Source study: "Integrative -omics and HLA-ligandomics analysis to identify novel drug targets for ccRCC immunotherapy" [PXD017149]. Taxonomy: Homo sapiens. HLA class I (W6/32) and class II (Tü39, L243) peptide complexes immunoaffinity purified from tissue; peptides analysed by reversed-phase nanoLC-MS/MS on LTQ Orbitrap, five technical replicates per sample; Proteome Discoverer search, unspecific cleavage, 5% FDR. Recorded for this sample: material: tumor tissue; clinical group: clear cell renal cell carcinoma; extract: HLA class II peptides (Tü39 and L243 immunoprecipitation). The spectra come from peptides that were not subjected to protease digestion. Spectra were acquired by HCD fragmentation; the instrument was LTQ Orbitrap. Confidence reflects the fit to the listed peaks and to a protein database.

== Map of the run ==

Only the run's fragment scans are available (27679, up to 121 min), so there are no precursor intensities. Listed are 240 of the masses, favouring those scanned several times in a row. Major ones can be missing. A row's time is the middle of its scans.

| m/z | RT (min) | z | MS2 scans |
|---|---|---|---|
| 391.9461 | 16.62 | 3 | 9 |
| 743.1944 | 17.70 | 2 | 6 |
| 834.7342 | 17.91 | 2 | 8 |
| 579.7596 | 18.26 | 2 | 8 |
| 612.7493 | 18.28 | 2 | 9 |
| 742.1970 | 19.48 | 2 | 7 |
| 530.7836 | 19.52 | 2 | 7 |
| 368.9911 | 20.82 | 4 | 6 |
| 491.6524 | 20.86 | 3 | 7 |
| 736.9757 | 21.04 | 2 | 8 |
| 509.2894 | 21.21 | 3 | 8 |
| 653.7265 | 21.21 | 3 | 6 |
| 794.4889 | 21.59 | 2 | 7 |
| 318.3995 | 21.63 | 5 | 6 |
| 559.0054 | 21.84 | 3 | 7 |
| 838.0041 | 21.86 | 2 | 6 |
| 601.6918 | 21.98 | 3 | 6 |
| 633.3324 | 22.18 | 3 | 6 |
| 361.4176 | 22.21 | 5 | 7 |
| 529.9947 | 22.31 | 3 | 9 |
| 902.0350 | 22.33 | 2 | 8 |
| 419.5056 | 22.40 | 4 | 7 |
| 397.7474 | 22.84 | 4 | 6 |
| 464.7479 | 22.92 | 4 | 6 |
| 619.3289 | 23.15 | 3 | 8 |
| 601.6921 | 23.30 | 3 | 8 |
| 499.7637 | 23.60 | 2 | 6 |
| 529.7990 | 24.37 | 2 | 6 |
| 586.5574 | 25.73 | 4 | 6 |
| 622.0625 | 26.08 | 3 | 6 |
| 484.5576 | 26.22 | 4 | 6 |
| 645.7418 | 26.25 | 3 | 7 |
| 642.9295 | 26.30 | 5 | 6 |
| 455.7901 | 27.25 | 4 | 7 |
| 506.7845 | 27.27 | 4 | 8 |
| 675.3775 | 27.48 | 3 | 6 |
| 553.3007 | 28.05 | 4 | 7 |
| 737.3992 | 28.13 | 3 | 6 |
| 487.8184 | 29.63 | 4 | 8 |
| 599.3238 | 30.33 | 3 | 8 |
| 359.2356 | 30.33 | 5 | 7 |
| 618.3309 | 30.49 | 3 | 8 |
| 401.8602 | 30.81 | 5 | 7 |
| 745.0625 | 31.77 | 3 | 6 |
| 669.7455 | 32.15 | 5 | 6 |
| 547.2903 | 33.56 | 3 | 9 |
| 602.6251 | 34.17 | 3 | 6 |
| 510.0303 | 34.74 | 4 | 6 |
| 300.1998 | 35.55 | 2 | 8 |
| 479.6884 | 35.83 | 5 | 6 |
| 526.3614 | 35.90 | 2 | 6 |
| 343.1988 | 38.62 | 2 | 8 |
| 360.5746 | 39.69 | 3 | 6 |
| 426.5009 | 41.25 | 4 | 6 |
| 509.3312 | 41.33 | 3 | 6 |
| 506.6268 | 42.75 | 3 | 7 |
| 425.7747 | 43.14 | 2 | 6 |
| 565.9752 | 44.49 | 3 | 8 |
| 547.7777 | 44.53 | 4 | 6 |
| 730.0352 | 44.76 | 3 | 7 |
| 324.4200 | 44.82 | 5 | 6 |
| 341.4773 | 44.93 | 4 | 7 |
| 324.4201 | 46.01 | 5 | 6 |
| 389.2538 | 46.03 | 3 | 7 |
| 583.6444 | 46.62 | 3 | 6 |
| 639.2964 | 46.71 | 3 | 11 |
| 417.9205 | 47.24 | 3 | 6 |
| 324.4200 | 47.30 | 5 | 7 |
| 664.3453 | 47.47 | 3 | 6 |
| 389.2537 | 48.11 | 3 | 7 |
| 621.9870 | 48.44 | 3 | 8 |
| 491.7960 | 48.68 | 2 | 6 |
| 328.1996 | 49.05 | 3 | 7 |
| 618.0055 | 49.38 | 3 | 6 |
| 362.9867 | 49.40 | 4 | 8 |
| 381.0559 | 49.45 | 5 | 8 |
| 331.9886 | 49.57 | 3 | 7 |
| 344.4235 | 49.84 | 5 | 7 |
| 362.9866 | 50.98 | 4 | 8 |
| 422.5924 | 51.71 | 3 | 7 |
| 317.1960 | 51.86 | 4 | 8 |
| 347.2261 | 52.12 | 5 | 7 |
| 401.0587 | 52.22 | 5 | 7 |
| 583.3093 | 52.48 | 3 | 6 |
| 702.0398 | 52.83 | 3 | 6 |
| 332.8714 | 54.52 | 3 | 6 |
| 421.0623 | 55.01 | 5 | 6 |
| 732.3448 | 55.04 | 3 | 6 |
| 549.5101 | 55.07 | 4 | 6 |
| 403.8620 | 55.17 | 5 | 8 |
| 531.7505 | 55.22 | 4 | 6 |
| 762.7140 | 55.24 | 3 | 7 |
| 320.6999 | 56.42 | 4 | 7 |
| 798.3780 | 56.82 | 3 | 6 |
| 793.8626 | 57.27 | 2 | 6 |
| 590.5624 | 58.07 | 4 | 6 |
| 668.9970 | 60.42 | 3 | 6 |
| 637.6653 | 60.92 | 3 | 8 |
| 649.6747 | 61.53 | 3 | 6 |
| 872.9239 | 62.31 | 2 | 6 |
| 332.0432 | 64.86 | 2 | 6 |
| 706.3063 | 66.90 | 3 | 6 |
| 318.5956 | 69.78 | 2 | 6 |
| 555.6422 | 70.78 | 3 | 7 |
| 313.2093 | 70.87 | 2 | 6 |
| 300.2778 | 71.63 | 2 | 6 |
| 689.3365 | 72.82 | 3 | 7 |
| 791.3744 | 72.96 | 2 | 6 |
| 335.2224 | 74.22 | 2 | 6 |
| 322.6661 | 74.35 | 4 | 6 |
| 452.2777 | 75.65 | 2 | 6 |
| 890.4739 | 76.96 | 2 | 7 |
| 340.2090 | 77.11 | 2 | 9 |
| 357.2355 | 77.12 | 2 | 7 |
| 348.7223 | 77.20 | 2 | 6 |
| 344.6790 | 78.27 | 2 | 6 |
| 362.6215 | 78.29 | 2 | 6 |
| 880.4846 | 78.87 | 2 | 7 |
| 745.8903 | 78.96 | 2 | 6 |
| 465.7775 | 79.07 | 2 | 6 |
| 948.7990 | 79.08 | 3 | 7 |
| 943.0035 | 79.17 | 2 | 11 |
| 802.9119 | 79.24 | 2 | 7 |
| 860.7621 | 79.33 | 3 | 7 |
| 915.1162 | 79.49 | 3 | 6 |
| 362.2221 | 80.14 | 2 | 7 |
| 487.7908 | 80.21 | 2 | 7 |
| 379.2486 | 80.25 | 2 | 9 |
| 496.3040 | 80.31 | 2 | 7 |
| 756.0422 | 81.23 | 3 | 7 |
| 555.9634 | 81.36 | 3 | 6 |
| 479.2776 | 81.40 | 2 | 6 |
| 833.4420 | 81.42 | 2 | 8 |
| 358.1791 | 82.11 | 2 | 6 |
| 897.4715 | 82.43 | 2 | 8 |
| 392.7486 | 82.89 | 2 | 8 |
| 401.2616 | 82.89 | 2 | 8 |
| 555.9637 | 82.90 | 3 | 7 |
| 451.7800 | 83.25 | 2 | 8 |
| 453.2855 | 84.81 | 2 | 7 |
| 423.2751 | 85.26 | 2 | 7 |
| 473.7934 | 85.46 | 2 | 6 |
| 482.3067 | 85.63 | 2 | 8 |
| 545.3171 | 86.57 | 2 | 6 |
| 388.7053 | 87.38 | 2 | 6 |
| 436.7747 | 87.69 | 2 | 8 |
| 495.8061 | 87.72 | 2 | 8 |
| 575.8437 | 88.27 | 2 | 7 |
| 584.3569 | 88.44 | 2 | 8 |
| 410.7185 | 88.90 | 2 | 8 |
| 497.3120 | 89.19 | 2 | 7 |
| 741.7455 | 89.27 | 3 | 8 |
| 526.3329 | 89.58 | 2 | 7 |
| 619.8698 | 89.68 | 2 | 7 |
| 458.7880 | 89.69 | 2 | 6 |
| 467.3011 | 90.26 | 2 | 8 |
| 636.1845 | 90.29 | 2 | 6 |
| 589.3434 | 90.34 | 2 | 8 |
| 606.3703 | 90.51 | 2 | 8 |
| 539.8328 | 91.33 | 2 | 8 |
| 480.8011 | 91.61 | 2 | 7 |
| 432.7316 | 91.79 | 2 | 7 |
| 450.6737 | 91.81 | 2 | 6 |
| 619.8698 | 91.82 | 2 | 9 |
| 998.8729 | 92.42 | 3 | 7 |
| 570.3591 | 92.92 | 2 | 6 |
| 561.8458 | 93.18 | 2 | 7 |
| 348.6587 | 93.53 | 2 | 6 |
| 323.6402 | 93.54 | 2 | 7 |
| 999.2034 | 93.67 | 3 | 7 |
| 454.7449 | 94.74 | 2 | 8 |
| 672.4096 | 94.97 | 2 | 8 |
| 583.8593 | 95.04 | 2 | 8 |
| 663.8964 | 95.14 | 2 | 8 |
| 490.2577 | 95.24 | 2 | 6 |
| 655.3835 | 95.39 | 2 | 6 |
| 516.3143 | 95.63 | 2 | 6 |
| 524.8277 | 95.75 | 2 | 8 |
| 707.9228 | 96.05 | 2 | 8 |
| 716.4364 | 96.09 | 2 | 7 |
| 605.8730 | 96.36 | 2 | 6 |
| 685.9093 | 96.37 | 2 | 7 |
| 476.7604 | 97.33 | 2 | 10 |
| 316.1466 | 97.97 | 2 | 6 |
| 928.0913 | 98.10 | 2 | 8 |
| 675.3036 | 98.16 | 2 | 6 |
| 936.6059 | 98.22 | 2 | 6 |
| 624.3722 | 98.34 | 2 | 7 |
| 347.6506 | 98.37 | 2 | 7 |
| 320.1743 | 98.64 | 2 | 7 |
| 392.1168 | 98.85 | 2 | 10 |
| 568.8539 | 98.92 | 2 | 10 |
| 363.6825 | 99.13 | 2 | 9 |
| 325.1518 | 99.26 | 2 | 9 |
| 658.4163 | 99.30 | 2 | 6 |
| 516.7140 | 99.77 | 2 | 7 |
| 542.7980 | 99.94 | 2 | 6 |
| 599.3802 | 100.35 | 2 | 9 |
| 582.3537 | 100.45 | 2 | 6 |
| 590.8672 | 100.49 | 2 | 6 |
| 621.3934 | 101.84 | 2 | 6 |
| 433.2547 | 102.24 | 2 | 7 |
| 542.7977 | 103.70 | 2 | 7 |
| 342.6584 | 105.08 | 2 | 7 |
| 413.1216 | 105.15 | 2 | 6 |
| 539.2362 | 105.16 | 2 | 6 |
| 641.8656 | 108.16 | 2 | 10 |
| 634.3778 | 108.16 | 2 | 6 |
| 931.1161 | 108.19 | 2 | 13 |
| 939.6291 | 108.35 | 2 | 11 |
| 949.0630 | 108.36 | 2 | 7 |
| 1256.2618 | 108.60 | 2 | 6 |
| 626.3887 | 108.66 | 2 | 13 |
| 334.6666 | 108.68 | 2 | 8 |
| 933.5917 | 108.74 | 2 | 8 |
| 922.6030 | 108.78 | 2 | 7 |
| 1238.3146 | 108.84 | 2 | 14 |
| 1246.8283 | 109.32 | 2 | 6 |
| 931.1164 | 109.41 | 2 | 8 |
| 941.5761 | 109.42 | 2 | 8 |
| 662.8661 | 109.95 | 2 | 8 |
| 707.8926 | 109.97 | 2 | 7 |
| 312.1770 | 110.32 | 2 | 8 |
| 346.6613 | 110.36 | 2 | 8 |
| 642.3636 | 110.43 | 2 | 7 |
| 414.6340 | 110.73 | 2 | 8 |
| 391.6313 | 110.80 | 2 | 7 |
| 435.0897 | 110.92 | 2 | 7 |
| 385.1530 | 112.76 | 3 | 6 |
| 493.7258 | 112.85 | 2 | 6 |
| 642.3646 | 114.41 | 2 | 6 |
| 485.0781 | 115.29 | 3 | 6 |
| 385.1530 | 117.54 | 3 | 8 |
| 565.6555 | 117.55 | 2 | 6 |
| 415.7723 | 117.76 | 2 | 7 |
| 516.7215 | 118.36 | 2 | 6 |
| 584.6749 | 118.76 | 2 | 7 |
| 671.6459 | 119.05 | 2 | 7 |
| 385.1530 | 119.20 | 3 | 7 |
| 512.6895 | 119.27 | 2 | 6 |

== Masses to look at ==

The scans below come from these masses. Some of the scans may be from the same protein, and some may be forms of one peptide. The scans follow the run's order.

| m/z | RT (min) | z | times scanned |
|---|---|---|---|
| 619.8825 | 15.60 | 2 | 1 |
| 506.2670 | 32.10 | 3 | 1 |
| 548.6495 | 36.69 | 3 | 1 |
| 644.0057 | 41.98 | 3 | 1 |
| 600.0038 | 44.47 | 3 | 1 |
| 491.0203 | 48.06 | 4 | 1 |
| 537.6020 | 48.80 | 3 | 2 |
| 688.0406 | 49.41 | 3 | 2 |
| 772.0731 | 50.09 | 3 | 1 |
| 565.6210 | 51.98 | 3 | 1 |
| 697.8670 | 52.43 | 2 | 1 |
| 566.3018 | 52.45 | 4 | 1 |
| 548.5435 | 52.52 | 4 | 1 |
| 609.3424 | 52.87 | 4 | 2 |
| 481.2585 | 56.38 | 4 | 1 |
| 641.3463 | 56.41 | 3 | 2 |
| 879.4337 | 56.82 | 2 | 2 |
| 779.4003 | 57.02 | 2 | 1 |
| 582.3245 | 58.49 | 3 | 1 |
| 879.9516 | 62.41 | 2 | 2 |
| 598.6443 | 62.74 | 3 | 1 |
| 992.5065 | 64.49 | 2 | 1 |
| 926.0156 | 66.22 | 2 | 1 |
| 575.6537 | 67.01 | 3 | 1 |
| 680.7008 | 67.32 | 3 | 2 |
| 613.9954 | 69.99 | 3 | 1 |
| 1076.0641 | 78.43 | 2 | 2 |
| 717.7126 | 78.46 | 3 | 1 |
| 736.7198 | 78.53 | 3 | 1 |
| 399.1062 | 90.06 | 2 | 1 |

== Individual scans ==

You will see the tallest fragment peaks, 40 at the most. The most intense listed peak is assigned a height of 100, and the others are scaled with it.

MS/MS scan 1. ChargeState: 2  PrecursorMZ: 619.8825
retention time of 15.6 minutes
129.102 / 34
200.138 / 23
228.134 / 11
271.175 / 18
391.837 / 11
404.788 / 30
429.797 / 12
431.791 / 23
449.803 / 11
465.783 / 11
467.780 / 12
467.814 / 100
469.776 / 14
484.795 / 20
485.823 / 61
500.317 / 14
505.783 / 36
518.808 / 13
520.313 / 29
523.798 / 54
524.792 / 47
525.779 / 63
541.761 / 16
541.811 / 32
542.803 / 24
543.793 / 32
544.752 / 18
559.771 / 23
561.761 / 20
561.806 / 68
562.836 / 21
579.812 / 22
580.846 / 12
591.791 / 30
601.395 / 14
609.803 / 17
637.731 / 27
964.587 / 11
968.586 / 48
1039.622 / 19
Peak labels:
500.317	y4
968.586	y9
484.795	y9^2
1039.622	y10
520.313	y10^2
200.138	b2
271.175	b3
964.587	b10
129.102	y1-H2O
Best hit: AKAPTKAAPKQK - 90%
Protein: Large ribosomal subunit protein eL24 (RPL24, P83731)

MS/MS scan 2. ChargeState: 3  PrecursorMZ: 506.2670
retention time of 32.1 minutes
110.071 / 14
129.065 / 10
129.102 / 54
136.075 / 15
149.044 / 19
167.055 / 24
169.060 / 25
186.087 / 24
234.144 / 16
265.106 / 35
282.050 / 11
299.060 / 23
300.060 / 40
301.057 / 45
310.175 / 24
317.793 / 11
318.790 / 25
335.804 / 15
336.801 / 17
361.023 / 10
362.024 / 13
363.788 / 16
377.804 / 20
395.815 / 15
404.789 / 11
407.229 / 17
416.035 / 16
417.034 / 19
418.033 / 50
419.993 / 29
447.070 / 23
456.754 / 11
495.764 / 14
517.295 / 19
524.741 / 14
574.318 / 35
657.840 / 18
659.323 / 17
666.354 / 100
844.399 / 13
Peak labels:
234.144	y2
517.295	y5
574.318	y6
666.354	y12^2
186.087	b2
844.399	b7
129.102	y1-H2O
657.840	y12-NH3^2
169.060	b2-NH3
659.323	internal PRQYN
136.075	immonium Y
Best hit: GQPRQYNVGPSVSK - 90%
Protein: Fibronectin (FN1, P02751)

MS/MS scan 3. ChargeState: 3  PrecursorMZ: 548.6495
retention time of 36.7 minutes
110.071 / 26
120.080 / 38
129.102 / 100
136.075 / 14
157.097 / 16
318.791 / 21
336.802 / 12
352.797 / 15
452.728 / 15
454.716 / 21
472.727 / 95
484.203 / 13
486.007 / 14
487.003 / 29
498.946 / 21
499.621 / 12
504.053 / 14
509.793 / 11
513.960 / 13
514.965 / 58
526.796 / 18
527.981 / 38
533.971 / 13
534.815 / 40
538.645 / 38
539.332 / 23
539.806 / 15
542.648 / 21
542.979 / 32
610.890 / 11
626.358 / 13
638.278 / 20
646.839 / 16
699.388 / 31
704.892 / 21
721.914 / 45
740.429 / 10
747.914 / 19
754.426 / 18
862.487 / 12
Peak labels:
626.358	y6
539.332	y10^2
862.487	b8
509.793	b9^2
721.914	y13-NH3^2
704.892	b13-NH3^2
754.426	b14-NH3^2
157.097	a2
542.648	prec-H2O^3
542.979	prec-NH3^3
Best hit: SPPREVVPRPRPGVT - 60%
Protein: Fibronectin (FN1, P02751), if the peptide is right

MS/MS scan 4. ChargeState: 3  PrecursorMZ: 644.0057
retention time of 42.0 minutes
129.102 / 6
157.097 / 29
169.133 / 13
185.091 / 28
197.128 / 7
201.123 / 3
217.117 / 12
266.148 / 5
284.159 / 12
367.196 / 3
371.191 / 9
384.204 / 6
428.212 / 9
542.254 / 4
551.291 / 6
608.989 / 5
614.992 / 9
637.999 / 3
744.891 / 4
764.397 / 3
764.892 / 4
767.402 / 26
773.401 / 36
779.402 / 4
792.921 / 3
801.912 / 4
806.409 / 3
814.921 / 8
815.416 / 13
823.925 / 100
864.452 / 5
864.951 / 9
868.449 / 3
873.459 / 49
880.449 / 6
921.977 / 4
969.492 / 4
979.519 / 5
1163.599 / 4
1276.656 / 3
Peak labels:
217.117	y2
371.191	y4
428.212	y5
542.254	y6
767.402	y8
384.204	y8^2
868.449	y9
969.492	y10
744.891	y14^2
773.401	y15^2
823.925	y16^2
873.459	y17^2
921.977	y18^2
614.992	y18^3
185.091	b2
284.159	b3
1163.599	b11
764.397	y15-H2O^2
764.892	y15-NH3^2
814.921	y16-H2O^2
815.416	y16-NH3^2
864.452	y17-H2O^2
864.951	y17-NH3^2
266.148	b3-H2O
367.196	b4-H2O
157.097	a2
637.999	prec-H2O^3
169.133	internal PV-CO
197.128	internal PV
201.123	internal VT
551.291	internal PKNGPG
Best hit: SPVTGYRVTTTPKNGPGPT - 99%
Protein: Fibronectin (FN1, P02751)

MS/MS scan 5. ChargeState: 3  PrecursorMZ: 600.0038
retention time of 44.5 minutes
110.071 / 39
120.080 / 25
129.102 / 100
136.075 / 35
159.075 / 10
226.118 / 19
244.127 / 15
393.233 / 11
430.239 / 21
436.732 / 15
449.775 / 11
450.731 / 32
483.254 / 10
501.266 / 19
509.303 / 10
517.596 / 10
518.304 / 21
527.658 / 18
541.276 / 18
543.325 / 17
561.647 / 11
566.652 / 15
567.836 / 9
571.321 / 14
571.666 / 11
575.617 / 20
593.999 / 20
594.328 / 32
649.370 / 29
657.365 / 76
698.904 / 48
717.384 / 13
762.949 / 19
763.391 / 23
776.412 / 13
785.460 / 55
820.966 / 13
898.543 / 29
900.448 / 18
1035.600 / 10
Peak labels:
430.239	y4
543.325	y5
657.365	y6
785.460	y7
393.233	y7^2
898.543	y8
449.775	y8^2
1035.600	y9
518.304	y9^2
567.836	y10^2
649.370	y11^2
698.904	y12^2
762.949	y13^2
159.075	b2
501.266	b5
763.391	b7
900.448	b8
450.731	b8^2
571.321	b10^2
509.303	y9-H2O^2
483.254	b5-H2O
593.999	prec-H2O^3
594.328	prec-NH3^3
244.127	internal DK
110.071	immonium H
136.075	immonium Y
Best hit: TGDKVYVHLKNLASRP - 99%
Protein: Ceruloplasmin (CP, P00450)

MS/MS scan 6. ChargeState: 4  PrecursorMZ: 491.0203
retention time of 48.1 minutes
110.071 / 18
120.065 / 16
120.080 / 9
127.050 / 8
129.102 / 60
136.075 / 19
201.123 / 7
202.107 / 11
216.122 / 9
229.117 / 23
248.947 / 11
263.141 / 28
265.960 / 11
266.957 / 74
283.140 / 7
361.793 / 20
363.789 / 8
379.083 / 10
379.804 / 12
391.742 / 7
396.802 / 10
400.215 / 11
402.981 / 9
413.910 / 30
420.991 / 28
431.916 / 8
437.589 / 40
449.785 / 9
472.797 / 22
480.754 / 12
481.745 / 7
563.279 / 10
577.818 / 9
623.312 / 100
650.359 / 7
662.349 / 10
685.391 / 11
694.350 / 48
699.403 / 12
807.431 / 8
Peak labels:
120.065	y1
623.312	y5
694.350	y6
807.431	y7
650.359	y11^2
400.215	b4
563.279	b5
662.349	b6
577.818	b10^2
283.140	b3-H2O
110.071	immonium H
136.075	immonium Y
Best hit: GDKVYVHLKNLASRPYT - 90%
Protein: Ceruloplasmin (CP, P00450)

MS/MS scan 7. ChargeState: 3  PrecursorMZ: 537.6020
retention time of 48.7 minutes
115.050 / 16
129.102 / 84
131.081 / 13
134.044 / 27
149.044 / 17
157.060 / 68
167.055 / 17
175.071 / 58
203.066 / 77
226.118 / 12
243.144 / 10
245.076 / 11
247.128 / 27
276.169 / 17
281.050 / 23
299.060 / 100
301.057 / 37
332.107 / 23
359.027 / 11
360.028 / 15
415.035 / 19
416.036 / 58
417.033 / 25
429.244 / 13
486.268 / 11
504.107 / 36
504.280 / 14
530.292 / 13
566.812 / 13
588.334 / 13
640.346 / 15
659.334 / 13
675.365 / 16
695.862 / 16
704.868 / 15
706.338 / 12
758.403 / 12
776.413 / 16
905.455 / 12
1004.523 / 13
Peak labels:
134.044	y1
247.128	y2
588.334	y5
675.365	y6
776.413	y7
905.455	y8
1004.523	y9
566.812	y10^2
640.346	y11^2
704.868	y12^2
203.066	b2
332.107	b3
706.338	b6
758.403	y7-H2O
695.862	y12-H2O^2
175.071	a2
429.244	internal SNKV
504.280	internal EFKV
Best hit: SDEFKVETSNKVLD - 99%
Protein: Disintegrin and metalloproteinase domain-containing protein 10 (ADAM10, O14672)

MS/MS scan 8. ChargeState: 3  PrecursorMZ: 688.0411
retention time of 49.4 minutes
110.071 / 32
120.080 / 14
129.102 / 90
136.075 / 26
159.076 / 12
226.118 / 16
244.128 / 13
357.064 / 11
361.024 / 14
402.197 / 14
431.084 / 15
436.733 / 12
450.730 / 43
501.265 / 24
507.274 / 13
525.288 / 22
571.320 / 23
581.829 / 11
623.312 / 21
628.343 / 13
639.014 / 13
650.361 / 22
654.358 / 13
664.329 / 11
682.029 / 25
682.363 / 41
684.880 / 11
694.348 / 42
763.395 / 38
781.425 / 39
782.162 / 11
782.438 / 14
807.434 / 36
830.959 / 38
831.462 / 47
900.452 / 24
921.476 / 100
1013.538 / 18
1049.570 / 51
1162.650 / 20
Against scan 6, the neutral mass is about 101.05 Da heavier. The peaks in common include scan 6's y5, y6, y7 and y11^2. Shifted by that mass, divided by the ion's charge: that scan's b4 to 501.265 (b5 here), b5 to 664.329 (b6 here), b6 to 763.395 (b7 here), b10^2 to 628.343 (b11^2 here).
Peak labels:
623.312	y5
694.348	y6
807.434	y7
921.476	y8
1049.570	y9
525.288	y9^2
1162.650	y10
581.829	y10^2
650.361	y11^2
781.425	y13^2
830.959	y14^2
654.358	y17^3
159.076	b2
402.197	b4
501.265	b5
664.329	b6
763.395	b7
900.452	b8
450.730	b8^2
1013.538	b9
507.274	b9^2
571.320	b10^2
628.343	b11^2
684.880	b12^2
682.029	prec-H2O^3
682.363	prec-NH3^3
244.128	internal DK
110.071	immonium H
136.075	immonium Y
831.462	y14^2 isotope
Best hit: TGDKVYVHLKNLASRPYT - 99%
Protein: Ceruloplasmin (CP, P00450)

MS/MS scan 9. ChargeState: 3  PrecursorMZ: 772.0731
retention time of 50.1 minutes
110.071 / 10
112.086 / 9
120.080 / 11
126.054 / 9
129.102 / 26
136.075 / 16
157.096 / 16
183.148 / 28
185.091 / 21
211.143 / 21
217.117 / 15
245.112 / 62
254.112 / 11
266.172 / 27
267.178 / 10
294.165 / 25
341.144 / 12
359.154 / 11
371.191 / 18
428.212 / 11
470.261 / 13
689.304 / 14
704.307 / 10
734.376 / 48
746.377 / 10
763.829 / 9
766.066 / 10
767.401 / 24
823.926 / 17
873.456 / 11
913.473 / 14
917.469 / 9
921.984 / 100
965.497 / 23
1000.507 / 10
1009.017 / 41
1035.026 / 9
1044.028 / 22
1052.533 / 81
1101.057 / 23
Compared with scan 4, this peptide measures about 384.20 Da heavier. The peaks in common include scan 4's y2, y4, y5, y8, y16^2, y17^2 and y18^2. Shifted by that mass, divided by the ion's charge: that scan's y15^2 to 965.497 (y19^2 here).
Peak labels:
217.117	y2
371.191	y4
428.212	y5
767.401	y8
823.926	y16^2
873.456	y17^2
921.984	y18^2
965.497	y19^2
1009.017	y20^2
1052.533	y21^2
1101.057	y22^2
734.376	y22^3
211.143	b2
913.473	y18-NH3^2
1000.507	y20-NH3^2
1044.028	y21-NH3^2
183.148	a2
766.066	prec-H2O^3
157.096	internal PS-CO
185.091	internal PS
359.154	internal PSSS
112.086	immonium R-NH3
136.075	immonium Y
Best hit: LPSSSPVTGYRVTTTPKNGPGPT - 99%
Protein: Fibronectin (FN1, P02751)

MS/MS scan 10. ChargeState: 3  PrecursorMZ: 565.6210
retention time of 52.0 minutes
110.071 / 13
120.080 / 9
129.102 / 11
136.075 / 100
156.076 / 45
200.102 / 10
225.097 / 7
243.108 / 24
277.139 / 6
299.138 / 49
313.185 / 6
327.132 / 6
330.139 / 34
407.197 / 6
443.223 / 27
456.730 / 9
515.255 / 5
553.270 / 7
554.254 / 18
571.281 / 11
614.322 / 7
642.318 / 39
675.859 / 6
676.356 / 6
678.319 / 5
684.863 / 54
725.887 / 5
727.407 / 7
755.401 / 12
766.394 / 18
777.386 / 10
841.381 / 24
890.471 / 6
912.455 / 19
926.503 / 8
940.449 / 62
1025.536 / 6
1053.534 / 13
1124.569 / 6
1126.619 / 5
Peak labels:
156.076	y1
243.108	y2
330.139	y3
443.223	y4
571.281	y5
642.318	y6
755.401	y7
684.863	y13^2
766.394	y14^2
327.132	b2
841.381	b7
940.449	b8
1053.534	b9
1124.569	b10
225.097	y2-H2O
553.270	y5-H2O
554.254	y5-NH3
277.139	y5-H2O^2
675.859	y13-H2O^2
676.356	y13-NH3^2
299.138	a2
912.455	a8
1025.536	a9
200.102	internal AQ
313.185	internal IAQ
110.071	immonium H
136.075	immonium Y
Best hit: YYGTREAVIAQISSH - 99%
Protein: Disintegrin and metalloproteinase domain-containing protein 10 (ADAM10, O14672)

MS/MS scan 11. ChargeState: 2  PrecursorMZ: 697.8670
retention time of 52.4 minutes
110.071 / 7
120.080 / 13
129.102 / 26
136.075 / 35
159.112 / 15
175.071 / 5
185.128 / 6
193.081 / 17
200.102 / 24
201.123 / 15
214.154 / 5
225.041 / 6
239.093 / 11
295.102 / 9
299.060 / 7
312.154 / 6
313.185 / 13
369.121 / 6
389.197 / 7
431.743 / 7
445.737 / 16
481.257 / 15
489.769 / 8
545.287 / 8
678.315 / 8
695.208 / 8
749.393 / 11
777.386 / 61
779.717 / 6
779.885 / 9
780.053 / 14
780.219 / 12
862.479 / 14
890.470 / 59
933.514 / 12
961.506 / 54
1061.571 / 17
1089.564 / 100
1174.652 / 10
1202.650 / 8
Peak labels:
193.081	y2
678.315	b6
777.386	b7
389.197	b7^2
890.470	b8
445.737	b8^2
961.506	b9
481.257	b9^2
1089.564	b10
545.287	b10^2
1202.650	b11
175.071	y2-H2O
749.393	a7
862.479	a8
933.514	a9
1061.571	a10
1174.652	a11
185.128	internal IA
200.102	internal AQ
201.123	internal IS
313.185	internal IAQ
136.075	immonium Y
Best hit: YGTREAVIAQISS - 99%
Protein: Disintegrin and metalloproteinase domain-containing protein 10 (ADAM10, O14672)

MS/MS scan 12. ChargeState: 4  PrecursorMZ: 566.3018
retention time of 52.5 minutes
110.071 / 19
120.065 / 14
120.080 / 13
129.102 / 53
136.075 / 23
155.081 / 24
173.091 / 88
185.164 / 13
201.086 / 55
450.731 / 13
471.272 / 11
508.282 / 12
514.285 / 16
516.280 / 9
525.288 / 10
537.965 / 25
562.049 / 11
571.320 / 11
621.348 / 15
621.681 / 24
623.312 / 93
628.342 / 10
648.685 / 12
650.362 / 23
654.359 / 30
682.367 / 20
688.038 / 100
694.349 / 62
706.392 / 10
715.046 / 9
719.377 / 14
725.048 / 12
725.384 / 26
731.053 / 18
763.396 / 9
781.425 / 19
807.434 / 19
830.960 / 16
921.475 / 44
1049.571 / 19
Against scan 8, the neutral mass is about 200.08 Da heavier. Shared peaks include that scan's y7, y8, y9, y9^2, y11^2, y13^2, y14^2 and y17^3.
Peak labels:
120.065	y1
623.312	y5
694.349	y6
807.434	y7
921.475	y8
1049.571	y9
525.288	y9^2
650.362	y11^2
781.425	y13^2
830.960	y14^2
654.359	y17^3
688.038	y18^3
731.053	y19^3
201.086	b2
628.342	b17^3
715.046	b19^3
516.280	y9-H2O^2
719.377	b13-H2O^2
173.091	a2
562.049	prec-NH3^4
110.071	immonium H
136.075	immonium Y
Best hit: AETGDKVYVHLKNLASRPYT - 99%
Protein: Ceruloplasmin (CP, P00450)

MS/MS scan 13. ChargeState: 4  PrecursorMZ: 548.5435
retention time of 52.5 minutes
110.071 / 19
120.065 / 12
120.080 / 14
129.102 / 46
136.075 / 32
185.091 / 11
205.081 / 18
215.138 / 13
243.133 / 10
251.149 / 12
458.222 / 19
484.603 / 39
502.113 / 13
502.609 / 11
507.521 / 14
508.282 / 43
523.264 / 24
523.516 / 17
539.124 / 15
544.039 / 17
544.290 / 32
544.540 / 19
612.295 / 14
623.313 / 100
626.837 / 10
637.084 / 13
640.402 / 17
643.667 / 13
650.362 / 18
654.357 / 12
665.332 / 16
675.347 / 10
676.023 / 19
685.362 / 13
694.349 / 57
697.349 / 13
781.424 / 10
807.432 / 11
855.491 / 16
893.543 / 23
Against scan 12, the neutral mass is about 71.03 Da lighter. Shared peaks include scan 12's y1, y5, y6, y7, y11^2, y13^2 and y17^3.
Peak labels:
120.065	y1
623.313	y5
694.349	y6
807.432	y7
650.362	y11^2
781.424	y13^2
654.357	y17^3
612.295	b6-H2O
626.837	b11-H2O^2
544.039	prec-H2O^4
544.290	prec-NH3^4
251.149	internal HL
110.071	immonium H
136.075	immonium Y
544.540	prec-NH3^4 isotope
Best hit: ETGDKVYVHLKNLASRPYT - 90%
Protein: Ceruloplasmin (CP, P00450)

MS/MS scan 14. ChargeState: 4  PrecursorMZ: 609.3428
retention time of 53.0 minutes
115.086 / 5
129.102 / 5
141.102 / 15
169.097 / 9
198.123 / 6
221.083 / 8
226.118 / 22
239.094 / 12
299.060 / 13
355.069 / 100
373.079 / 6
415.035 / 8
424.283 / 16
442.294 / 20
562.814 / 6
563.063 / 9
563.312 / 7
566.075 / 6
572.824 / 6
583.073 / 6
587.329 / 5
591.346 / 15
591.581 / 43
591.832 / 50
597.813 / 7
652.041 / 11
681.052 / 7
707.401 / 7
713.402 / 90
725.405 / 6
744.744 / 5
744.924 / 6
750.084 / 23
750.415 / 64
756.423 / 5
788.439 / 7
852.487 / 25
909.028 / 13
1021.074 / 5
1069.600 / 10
Peak labels:
744.924	y12^2
852.487	y14^2
909.028	y15^2
652.041	y16^3
1021.074	y17^2
681.052	y17^3
1069.600	y18^2
713.402	y18^3
788.439	y20^3
591.581	y20^4
169.097	b2
141.102	a2
591.832	y20^4 isotope
Best hit: APQPSHISKYILRWRPKNSVG - 90%
Protein: Fibronectin (FN1, P02751)

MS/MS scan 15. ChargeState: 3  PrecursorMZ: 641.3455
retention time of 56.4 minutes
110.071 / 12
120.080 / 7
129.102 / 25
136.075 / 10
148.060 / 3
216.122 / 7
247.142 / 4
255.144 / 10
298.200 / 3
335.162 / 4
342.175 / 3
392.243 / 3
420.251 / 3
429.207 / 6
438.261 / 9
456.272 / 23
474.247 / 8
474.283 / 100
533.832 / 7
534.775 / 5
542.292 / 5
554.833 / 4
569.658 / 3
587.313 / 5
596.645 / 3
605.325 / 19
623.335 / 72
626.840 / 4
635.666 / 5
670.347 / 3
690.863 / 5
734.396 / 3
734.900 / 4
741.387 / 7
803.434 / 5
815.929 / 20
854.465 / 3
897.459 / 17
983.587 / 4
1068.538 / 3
Peak labels:
255.144	y2
342.175	y3
429.207	y4
542.292	y5
670.347	y6
741.387	y7
854.465	y8
734.396	y14^2
815.929	y15^2
897.459	y16^2
1068.538	b9
534.775	b9^2
626.840	b11^2
690.863	b12^2
635.666	prec-NH3^3
110.071	immonium H
136.075	immonium Y
734.900	y14^2 isotope
Best hit: KYYGTREAVIAQISSHV - 99%
Protein: Disintegrin and metalloproteinase domain-containing protein 10 (ADAM10, O14672)

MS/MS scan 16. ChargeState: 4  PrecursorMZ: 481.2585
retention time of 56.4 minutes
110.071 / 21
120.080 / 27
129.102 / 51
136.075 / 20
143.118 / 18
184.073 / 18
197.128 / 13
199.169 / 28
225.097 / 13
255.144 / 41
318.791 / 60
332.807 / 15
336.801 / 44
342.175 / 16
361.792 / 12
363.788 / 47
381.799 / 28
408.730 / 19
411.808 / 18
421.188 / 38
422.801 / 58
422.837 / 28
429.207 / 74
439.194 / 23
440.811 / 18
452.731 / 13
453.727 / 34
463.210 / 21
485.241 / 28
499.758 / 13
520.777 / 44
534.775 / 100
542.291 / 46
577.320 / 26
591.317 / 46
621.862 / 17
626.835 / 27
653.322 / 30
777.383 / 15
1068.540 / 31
Same neutral mass as scan 15, at another charge and at about the same time. The peaks in common include that scan's b9, b9^2, b11^2, y2, y3, y4 and y5.
Peak labels:
255.144	y2
342.175	y3
429.207	y4
542.291	y5
485.241	b8^2
1068.540	b9
534.775	b9^2
591.317	b10^2
626.835	b11^2
653.322	y6-NH3
225.097	internal SH
110.071	immonium H
136.075	immonium Y
Best hit: KYYGTREAVIAQISSHV - 99%
Protein: Disintegrin and metalloproteinase domain-containing protein 10 (ADAM10, O14672)

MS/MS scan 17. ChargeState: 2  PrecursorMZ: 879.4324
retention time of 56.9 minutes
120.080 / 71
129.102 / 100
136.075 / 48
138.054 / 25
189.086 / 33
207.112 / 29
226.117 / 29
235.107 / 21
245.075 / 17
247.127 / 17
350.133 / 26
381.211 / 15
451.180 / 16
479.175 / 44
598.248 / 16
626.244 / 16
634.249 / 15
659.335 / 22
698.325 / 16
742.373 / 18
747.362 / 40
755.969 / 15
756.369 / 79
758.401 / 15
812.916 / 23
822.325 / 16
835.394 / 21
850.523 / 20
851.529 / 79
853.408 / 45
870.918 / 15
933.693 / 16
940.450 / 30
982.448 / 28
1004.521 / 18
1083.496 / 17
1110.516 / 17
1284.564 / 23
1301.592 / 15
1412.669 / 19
Against scan 7, this peptide measures about 147.07 Da heavier. The peaks in common include scan 7's y2 and y9. Shifted by that mass: that scan's b2 to 350.133 (b3 here), b3 to 479.175 (b4 here), b6 to 853.408 (b7 here).
Peak labels:
247.127	y2
1004.521	y9
235.107	b2
350.133	b3
479.175	b4
626.244	b5
853.408	b7
982.448	b8
1083.496	b9
1284.564	b11
1412.669	b12
756.369	b13^2
812.916	b14^2
758.401	y7-H2O
835.394	b7-H2O
698.325	b12-NH3^2
747.362	b13-H2O^2
207.112	a2
451.180	a4
598.248	a5
870.918	prec-NH3^2
189.086	internal TS
245.075	internal DE
120.080	immonium F
Best hit: FSDEFKVETSNKVLD - 99%
Protein: Disintegrin and metalloproteinase domain-containing protein 10 (ADAM10, O14672)

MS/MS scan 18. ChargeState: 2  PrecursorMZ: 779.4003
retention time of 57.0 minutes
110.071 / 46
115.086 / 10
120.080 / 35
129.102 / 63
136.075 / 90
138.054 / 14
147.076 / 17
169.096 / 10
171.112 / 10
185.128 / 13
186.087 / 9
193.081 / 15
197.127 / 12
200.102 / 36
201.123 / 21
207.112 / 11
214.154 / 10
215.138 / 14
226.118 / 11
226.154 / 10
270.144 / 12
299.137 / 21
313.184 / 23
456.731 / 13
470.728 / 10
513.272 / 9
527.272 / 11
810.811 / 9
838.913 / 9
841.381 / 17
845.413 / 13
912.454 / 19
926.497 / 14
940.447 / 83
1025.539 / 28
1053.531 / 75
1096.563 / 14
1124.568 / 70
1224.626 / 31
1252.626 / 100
Compared with scan 10, this peptide measures about 137.06 Da lighter. Recurring here: scan 10's b7, b8, b9 and b10. Shifted by that mass: scan 10's y3 to 193.081 (y2 here).
Peak labels:
193.081	y2
841.381	b7
940.447	b8
470.728	b8^2
1053.531	b9
527.272	b9^2
1124.568	b10
1252.626	b11
299.137	a2
912.454	a8
1025.539	a9
1224.626	a11
171.112	internal AV
185.128	internal IA
200.102	internal AQ
201.123	internal IS
313.184	internal IAQ
136.075	immonium Y
Best hit: YYGTREAVIAQISS - 90%
Protein: Disintegrin and metalloproteinase domain-containing protein 10 (ADAM10, O14672)

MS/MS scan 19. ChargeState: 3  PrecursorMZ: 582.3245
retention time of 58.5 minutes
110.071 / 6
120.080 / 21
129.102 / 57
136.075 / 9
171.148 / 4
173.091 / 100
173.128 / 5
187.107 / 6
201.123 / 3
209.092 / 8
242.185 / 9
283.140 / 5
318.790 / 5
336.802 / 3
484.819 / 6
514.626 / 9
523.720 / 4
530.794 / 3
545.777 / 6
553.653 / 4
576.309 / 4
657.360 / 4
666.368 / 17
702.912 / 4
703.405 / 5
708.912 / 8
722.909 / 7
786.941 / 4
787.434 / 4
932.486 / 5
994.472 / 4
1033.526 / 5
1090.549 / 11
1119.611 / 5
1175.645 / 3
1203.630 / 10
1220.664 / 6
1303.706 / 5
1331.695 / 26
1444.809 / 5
Peak labels:
173.091	y2
242.185	b2
530.794	b9^2
666.368	b12^2
1444.809	b13
722.909	b13^2
786.941	b14^2
283.140	y3-H2O
657.360	b12-H2O^2
136.075	immonium Y
Best hit: IKPDVRSYTITGLQPG - 90%
Protein: Fibronectin (FN1, P02751)

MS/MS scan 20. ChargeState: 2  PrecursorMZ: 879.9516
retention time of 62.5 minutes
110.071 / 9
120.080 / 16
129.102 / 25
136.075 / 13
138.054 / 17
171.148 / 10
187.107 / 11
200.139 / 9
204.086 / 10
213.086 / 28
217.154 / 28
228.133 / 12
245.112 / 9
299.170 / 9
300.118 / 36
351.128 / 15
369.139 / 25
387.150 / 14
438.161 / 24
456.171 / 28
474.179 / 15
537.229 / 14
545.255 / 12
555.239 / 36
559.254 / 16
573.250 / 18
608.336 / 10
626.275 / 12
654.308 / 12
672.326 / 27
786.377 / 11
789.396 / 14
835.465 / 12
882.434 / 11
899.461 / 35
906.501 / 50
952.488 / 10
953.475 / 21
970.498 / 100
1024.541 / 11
Peak labels:
217.154	y2
789.396	y8
559.254	b5
786.377	b7
899.461	b8
970.498	b9
608.336	b6-CH4SO
835.465	b8-CH4SO
882.434	b8-NH3
906.501	b9-CH4SO
952.488	b9-H2O
953.475	b9-NH3
299.170	internal NLA
300.118	internal PDS
387.150	internal PDSS
474.179	internal PDSSS
573.250	internal PDSSSV
Best hit: GPM(ox)KEINLAPDSSSVVV - 90%
Protein: Fibronectin (FN1, P02751)

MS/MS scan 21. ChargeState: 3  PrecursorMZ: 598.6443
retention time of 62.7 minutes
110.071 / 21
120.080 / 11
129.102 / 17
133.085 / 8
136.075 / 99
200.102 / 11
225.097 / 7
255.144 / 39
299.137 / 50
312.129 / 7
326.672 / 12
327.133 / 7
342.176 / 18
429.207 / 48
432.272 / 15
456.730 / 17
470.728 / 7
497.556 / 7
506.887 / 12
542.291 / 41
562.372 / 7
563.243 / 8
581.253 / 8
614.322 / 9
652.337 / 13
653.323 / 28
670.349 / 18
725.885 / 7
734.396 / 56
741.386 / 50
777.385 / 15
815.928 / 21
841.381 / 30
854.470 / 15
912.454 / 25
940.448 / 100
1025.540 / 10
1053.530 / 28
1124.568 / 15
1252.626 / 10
Compared with scan 10, the neutral mass is about 99.07 Da heavier. The peaks in common include that scan's b2, b7, b8, b9 and b10. Moved by the same mass: scan 10's y1 to 255.144 (y2 here), y2 to 342.176 (y3 here), y3 to 429.207 (y4 here), y4 to 542.291 (y5 here), y5 to 670.349 (y6 here).
Peak labels:
255.144	y2
342.176	y3
429.207	y4
542.291	y5
670.349	y6
741.386	y7
854.470	y8
734.396	y14^2
815.928	y15^2
327.133	b2
841.381	b7
940.448	b8
470.728	b8^2
1053.530	b9
1124.568	b10
1252.626	b11
652.337	y6-H2O
653.323	y6-NH3
326.672	y6-H2O^2
725.885	y14-NH3^2
299.137	a2
912.454	a8
1025.540	a9
200.102	internal AQ
225.097	internal SH
312.129	internal SSH
110.071	immonium H
136.075	immonium Y
Best hit: YYGTREAVIAQISSHV - 99%
Protein: Disintegrin and metalloproteinase domain-containing protein 10 (ADAM10, O14672)

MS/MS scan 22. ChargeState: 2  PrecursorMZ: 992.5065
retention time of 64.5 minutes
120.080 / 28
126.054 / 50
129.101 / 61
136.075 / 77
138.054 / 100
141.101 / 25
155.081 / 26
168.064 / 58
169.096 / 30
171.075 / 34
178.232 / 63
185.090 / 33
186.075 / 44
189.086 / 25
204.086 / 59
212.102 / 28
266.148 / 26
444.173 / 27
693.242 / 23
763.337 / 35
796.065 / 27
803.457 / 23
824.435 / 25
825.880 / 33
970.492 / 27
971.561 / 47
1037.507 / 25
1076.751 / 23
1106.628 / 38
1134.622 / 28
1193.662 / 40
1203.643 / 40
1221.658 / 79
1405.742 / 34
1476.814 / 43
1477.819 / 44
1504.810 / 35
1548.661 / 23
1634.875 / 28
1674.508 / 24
Peak labels:
763.337	y8
169.096	b2
971.561	b9
1134.622	b10
1221.658	b11
1405.742	b13
1504.810	b14
189.086	y2-H2O
1203.643	b11-H2O
141.101	a2
1106.628	a10
1193.662	a11
1476.814	a14
136.075	immonium Y
1477.819	a14 isotope
Best hit: APITGYRIVYSPSVEGSST - 90%
Protein: Fibronectin (FN1, P02751)

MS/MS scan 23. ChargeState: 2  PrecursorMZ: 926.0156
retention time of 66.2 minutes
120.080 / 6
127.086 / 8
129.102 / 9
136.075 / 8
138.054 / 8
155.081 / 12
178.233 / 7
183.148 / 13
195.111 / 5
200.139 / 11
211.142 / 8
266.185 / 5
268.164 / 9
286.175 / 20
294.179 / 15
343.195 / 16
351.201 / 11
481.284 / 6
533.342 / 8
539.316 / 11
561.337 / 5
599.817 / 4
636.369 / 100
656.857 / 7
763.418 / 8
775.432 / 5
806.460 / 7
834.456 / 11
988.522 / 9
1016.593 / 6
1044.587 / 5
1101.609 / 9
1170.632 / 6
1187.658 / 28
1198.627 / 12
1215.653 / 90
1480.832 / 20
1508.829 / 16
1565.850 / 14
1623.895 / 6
Peak labels:
286.175	y3
343.195	y4
539.316	y6
636.369	y7
1623.895	y17
481.284	b4
763.418	b7
834.456	b8
1044.587	b10
1101.609	b11
1215.653	b12
656.857	b13^2
1508.829	b15
1565.850	b16
268.164	y3-H2O
1198.627	b12-NH3
599.817	b12-NH3^2
200.139	a2
806.460	a8
1016.593	a10
1187.658	a12
1480.832	a15
127.086	internal PG-CO
155.081	internal PG
183.148	internal LP-CO
195.111	internal PP
211.142	internal LP
294.179	internal PPV
351.201	internal PPVG
561.337	internal PPVGPI
Best hit: NLPRPGQAPIGNPPVGPIG - 99%
Protein: BUB3-interacting and GLEBS motif-containing protein ZNF207 (ZNF207, O43670)

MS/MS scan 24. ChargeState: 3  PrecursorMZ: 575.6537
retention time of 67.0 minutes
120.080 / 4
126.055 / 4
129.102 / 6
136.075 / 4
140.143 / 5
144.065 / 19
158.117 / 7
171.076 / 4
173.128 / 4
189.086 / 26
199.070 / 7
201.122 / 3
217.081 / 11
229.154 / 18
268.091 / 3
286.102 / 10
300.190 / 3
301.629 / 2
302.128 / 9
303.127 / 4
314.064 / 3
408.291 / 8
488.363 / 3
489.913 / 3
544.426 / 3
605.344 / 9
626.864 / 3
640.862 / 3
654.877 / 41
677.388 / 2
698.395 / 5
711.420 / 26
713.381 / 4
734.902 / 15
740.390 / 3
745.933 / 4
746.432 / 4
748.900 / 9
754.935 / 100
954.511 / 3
Peak labels:
229.154	y2
300.190	y3
954.511	y8
605.344	y10^2
654.877	y11^2
711.420	y12^2
754.935	y13^2
217.081	b2
713.381	b12^2
748.900	b13^2
745.933	y13-H2O^2
199.070	b2-H2O
286.102	b3-H2O
740.390	b13-NH3^2
189.086	a2
173.128	internal SI-CO
201.122	internal SI
746.432	y13-H2O^2 isotope
Best hit: DTSIVVRWSRPQAPI - 99%
Protein: Fibronectin (FN1, P02751)

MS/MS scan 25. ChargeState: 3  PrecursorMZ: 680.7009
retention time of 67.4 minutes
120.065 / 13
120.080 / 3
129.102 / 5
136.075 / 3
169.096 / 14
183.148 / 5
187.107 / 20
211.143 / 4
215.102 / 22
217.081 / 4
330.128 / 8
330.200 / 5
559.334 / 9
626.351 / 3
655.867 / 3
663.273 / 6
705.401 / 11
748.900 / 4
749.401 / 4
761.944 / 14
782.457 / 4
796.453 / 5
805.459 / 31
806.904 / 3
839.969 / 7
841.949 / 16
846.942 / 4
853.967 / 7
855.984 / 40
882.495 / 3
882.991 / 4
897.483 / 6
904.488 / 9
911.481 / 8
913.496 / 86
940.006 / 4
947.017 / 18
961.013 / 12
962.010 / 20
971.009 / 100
Peak labels:
120.065	y1
330.200	y3
626.351	y6
655.867	y11^2
705.401	y12^2
761.944	y13^2
805.459	y14^2
855.984	y15^2
913.496	y16^2
971.009	y17^2
215.102	b2
330.128	b3
961.013	b17^2
796.453	y14-H2O^2
962.010	y17-H2O^2
846.942	b15-H2O^2
187.107	a2
169.096	internal AP
183.148	internal PI-CO
211.143	internal PI
217.081	internal DT
Best hit: VDDTSIVVRWSRPQAPIT - 99%
Protein: Fibronectin (FN1, P02751)

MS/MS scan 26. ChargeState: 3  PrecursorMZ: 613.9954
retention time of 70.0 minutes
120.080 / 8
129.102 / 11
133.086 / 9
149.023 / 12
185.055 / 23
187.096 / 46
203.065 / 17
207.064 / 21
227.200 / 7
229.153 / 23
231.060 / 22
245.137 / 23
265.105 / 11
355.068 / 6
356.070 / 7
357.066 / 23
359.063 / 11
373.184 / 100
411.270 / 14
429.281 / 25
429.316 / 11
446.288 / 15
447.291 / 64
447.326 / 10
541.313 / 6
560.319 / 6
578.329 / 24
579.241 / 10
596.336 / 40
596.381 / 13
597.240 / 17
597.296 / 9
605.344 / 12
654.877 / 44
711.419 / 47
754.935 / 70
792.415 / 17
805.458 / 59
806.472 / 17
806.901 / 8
Relative to scan 24, the neutral mass is about 115.03 Da heavier. The peaks in common include that scan's y2, y10^2, y11^2, y12^2 and y13^2.
Peak labels:
229.153	y2
605.344	y10^2
654.877	y11^2
711.419	y12^2
754.935	y13^2
805.458	y14^2
231.060	b2
596.336	y10-H2O^2
203.065	a2
Best hit: DDTSIVVRWSRPQAPI - 90%
Protein: Fibronectin (FN1, P02751)

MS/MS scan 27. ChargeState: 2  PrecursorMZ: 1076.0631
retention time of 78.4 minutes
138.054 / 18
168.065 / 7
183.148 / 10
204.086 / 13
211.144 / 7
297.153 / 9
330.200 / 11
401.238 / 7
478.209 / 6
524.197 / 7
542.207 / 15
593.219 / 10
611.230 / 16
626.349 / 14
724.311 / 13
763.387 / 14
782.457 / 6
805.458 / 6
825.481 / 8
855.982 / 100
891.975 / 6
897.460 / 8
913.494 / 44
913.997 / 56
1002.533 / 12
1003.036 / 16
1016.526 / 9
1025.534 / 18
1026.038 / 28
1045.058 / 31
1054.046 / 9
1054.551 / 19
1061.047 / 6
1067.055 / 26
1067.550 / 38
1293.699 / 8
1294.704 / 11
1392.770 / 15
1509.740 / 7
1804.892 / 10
Compared with scan 25, this peptide measures about 111.03 Da heavier. Shared peaks include scan 25's y3, y6, y14^2, y15^2 and y16^2. Moved by the same mass, divided by the ion's charge: scan 25's b17^2 to 1016.526 (b18^2 here).
Peak labels:
330.200	y3
401.238	y4
626.349	y6
782.457	y7
805.458	y14^2
855.982	y15^2
913.494	y16^2
542.207	b5
763.387	b13^2
1016.526	b18^2
1293.699	y11-NH3
1392.770	y12-NH3
524.197	b5-H2O
611.230	b6-H2O
724.311	b7-H2O
1804.892	b16-NH3
1067.055	prec-H2O^2
1067.550	prec-NH3^2
183.148	internal PI-CO
211.144	internal PI
297.153	internal PQA
913.997	y16^2 isotope
1294.704	y11-NH3 isotope
Best hit: (pyro)-QVDDTSIVVRWSRPQAPIT - 90%
Protein: Fibronectin (FN1, P02751)

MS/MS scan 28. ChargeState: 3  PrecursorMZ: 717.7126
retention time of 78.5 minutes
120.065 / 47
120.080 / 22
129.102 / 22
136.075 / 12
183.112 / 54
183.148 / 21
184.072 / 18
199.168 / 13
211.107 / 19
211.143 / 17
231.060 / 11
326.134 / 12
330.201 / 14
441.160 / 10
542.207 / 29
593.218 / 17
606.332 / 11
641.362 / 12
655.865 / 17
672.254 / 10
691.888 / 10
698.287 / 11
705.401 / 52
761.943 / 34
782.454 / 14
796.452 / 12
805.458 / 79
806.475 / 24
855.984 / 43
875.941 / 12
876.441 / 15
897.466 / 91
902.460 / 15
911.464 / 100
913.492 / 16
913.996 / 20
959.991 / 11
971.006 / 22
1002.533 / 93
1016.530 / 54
Same neutral mass as scan 27, at another charge and at about the same time. Recurring here: scan 27's b5, b18^2, y3, y7, y14^2, y15^2 and y16^2.
Peak labels:
120.065	y1
330.201	y3
782.454	y7
606.332	y10^2
655.865	y11^2
705.401	y12^2
761.943	y13^2
805.458	y14^2
855.984	y15^2
913.492	y16^2
971.006	y17^2
211.107	b2
326.134	b3
441.160	b4
542.207	b5
875.941	b15^2
911.464	b16^2
959.991	b17^2
1016.530	b18^2
796.452	y14-H2O^2
902.460	b16-H2O^2
183.112	a2
183.148	internal PI-CO
211.143	internal PI
231.060	internal DD
876.441	b15^2 isotope
913.996	y16^2 isotope
Best hit: (pyro)-QVDDTSIVVRWSRPQAPIT - 99%
Protein: Fibronectin (FN1, P02751)

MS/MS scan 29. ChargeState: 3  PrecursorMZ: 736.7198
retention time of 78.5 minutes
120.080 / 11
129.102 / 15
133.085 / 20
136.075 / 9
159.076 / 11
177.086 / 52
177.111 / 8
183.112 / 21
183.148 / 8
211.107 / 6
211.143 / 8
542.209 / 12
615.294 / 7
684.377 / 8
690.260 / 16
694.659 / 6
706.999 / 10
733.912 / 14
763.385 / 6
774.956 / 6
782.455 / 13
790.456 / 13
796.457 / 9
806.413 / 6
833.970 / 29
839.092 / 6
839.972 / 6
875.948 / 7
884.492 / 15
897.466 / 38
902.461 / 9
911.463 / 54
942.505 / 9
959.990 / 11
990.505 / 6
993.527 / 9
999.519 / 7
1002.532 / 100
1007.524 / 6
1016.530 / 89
Compared with scan 28, this peptide measures about 57.02 Da heavier. Shared peaks include that scan's b2, b5, b15^2, b16^2, b17^2 and b18^2. Moved by the same mass, divided by the ion's charge: scan 28's y1 to 177.086 (y2 here), y11^2 to 684.377 (y12^2 here), y12^2 to 733.912 (y13^2 here), y13^2 to 790.456 (y14^2 here), y14^2 to 833.970 (y15^2 here).
Peak labels:
177.086	y2
684.377	y12^2
733.912	y13^2
790.456	y14^2
833.970	y15^2
884.492	y16^2
999.519	y18^2
211.107	b2
542.209	b5
763.385	b13^2
875.948	b15^2
911.463	b16^2
959.990	b17^2
1016.530	b18^2
159.076	y2-H2O
990.505	y18-H2O^2
902.461	b16-H2O^2
1007.524	b18-H2O^2
183.112	a2
183.148	internal PI-CO
211.143	internal PI
Best hit: (pyro)-QVDDTSIVVRWSRPQAPITG - 99%
Protein: Fibronectin (FN1, P02751)

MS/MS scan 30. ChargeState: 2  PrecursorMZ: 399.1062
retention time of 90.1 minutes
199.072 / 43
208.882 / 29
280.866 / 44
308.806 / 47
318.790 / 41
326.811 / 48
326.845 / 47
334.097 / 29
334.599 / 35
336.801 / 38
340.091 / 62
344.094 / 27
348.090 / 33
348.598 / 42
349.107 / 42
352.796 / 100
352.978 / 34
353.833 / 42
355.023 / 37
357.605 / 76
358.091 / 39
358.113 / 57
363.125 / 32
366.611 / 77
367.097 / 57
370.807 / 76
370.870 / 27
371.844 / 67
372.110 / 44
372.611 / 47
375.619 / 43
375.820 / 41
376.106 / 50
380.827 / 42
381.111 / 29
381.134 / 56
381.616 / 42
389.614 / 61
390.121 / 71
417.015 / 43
Peak labels: -
Best hit: unknown

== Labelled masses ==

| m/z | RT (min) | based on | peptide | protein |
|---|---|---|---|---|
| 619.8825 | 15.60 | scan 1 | AKAPTKAAPKQK | RPL24 |
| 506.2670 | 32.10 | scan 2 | GQPRQYNVGPSVSK | FN1 |
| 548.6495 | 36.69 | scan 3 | SPPREVVPRPRPGVT (uncertain) | FN1, if the peptide is right |
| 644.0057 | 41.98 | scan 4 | SPVTGYRVTTTPKNGPGPT | FN1 |
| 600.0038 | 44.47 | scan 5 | TGDKVYVHLKNLASRP | CP |
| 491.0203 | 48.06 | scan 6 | GDKVYVHLKNLASRPYT | CP |
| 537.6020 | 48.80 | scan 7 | SDEFKVETSNKVLD | ADAM10 |
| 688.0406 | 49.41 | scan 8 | TGDKVYVHLKNLASRPYT | CP |
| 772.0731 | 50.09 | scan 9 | LPSSSPVTGYRVTTTPKNGPGPT | FN1 |
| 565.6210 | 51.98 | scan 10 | YYGTREAVIAQISSH | ADAM10 |
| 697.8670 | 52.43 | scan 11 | YGTREAVIAQISS | ADAM10 |
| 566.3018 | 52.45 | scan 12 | AETGDKVYVHLKNLASRPYT | CP |
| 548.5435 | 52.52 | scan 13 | ETGDKVYVHLKNLASRPYT | CP |
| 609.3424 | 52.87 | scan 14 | APQPSHISKYILRWRPKNSVG | FN1 |
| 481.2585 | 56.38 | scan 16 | KYYGTREAVIAQISSHV | ADAM10 |
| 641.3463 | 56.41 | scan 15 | KYYGTREAVIAQISSHV | ADAM10 |
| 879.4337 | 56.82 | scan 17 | FSDEFKVETSNKVLD | ADAM10 |
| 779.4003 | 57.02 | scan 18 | YYGTREAVIAQISS | ADAM10 |
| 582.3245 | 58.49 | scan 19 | IKPDVRSYTITGLQPG | FN1 |
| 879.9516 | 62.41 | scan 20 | GPM(ox)KEINLAPDSSSVVV | FN1 |
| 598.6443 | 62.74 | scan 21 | YYGTREAVIAQISSHV | ADAM10 |
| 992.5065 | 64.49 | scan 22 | APITGYRIVYSPSVEGSST | FN1 |
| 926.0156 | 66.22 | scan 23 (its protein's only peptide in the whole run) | NLPRPGQAPIGNPPVGPIG | ZNF207 (rests on one peptide) |
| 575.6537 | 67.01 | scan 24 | DTSIVVRWSRPQAPI | FN1 |
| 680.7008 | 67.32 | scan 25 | VDDTSIVVRWSRPQAPIT | FN1 |
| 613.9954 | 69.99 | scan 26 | DDTSIVVRWSRPQAPI | FN1 |
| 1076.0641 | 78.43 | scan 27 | (pyro)-QVDDTSIVVRWSRPQAPIT | FN1 |
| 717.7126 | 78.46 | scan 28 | (pyro)-QVDDTSIVVRWSRPQAPIT | FN1 |
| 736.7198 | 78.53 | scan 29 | (pyro)-QVDDTSIVVRWSRPQAPITG | FN1 |
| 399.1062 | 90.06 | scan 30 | unknown | - |

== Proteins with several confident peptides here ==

- Scans 2, 4, 9, 14, 19, 20, 22, 24, 25, 26, 27, 28 and 29: 12 peptides of Fibronectin (FN1, P02751). These scans cover residues 632-652, 821-854, 1037-1050, 1654-1676, 1854-1870 and 1952-1967 of its 2477 residues. Scan 3 may belong here too.
- Scans 5, 6, 8, 12 and 13: 5 peptides of Ceruloplasmin (CP, P00450). These scans cover residues 99-118 of its 1065 residues.
- Scans 7, 10, 11, 15, 16, 17, 18 and 21: 7 peptides of Disintegrin and metalloproteinase domain-containing protein 10 (ADAM10, O14672). These scans cover residues 82-96 and 234-250 of its 748 residues.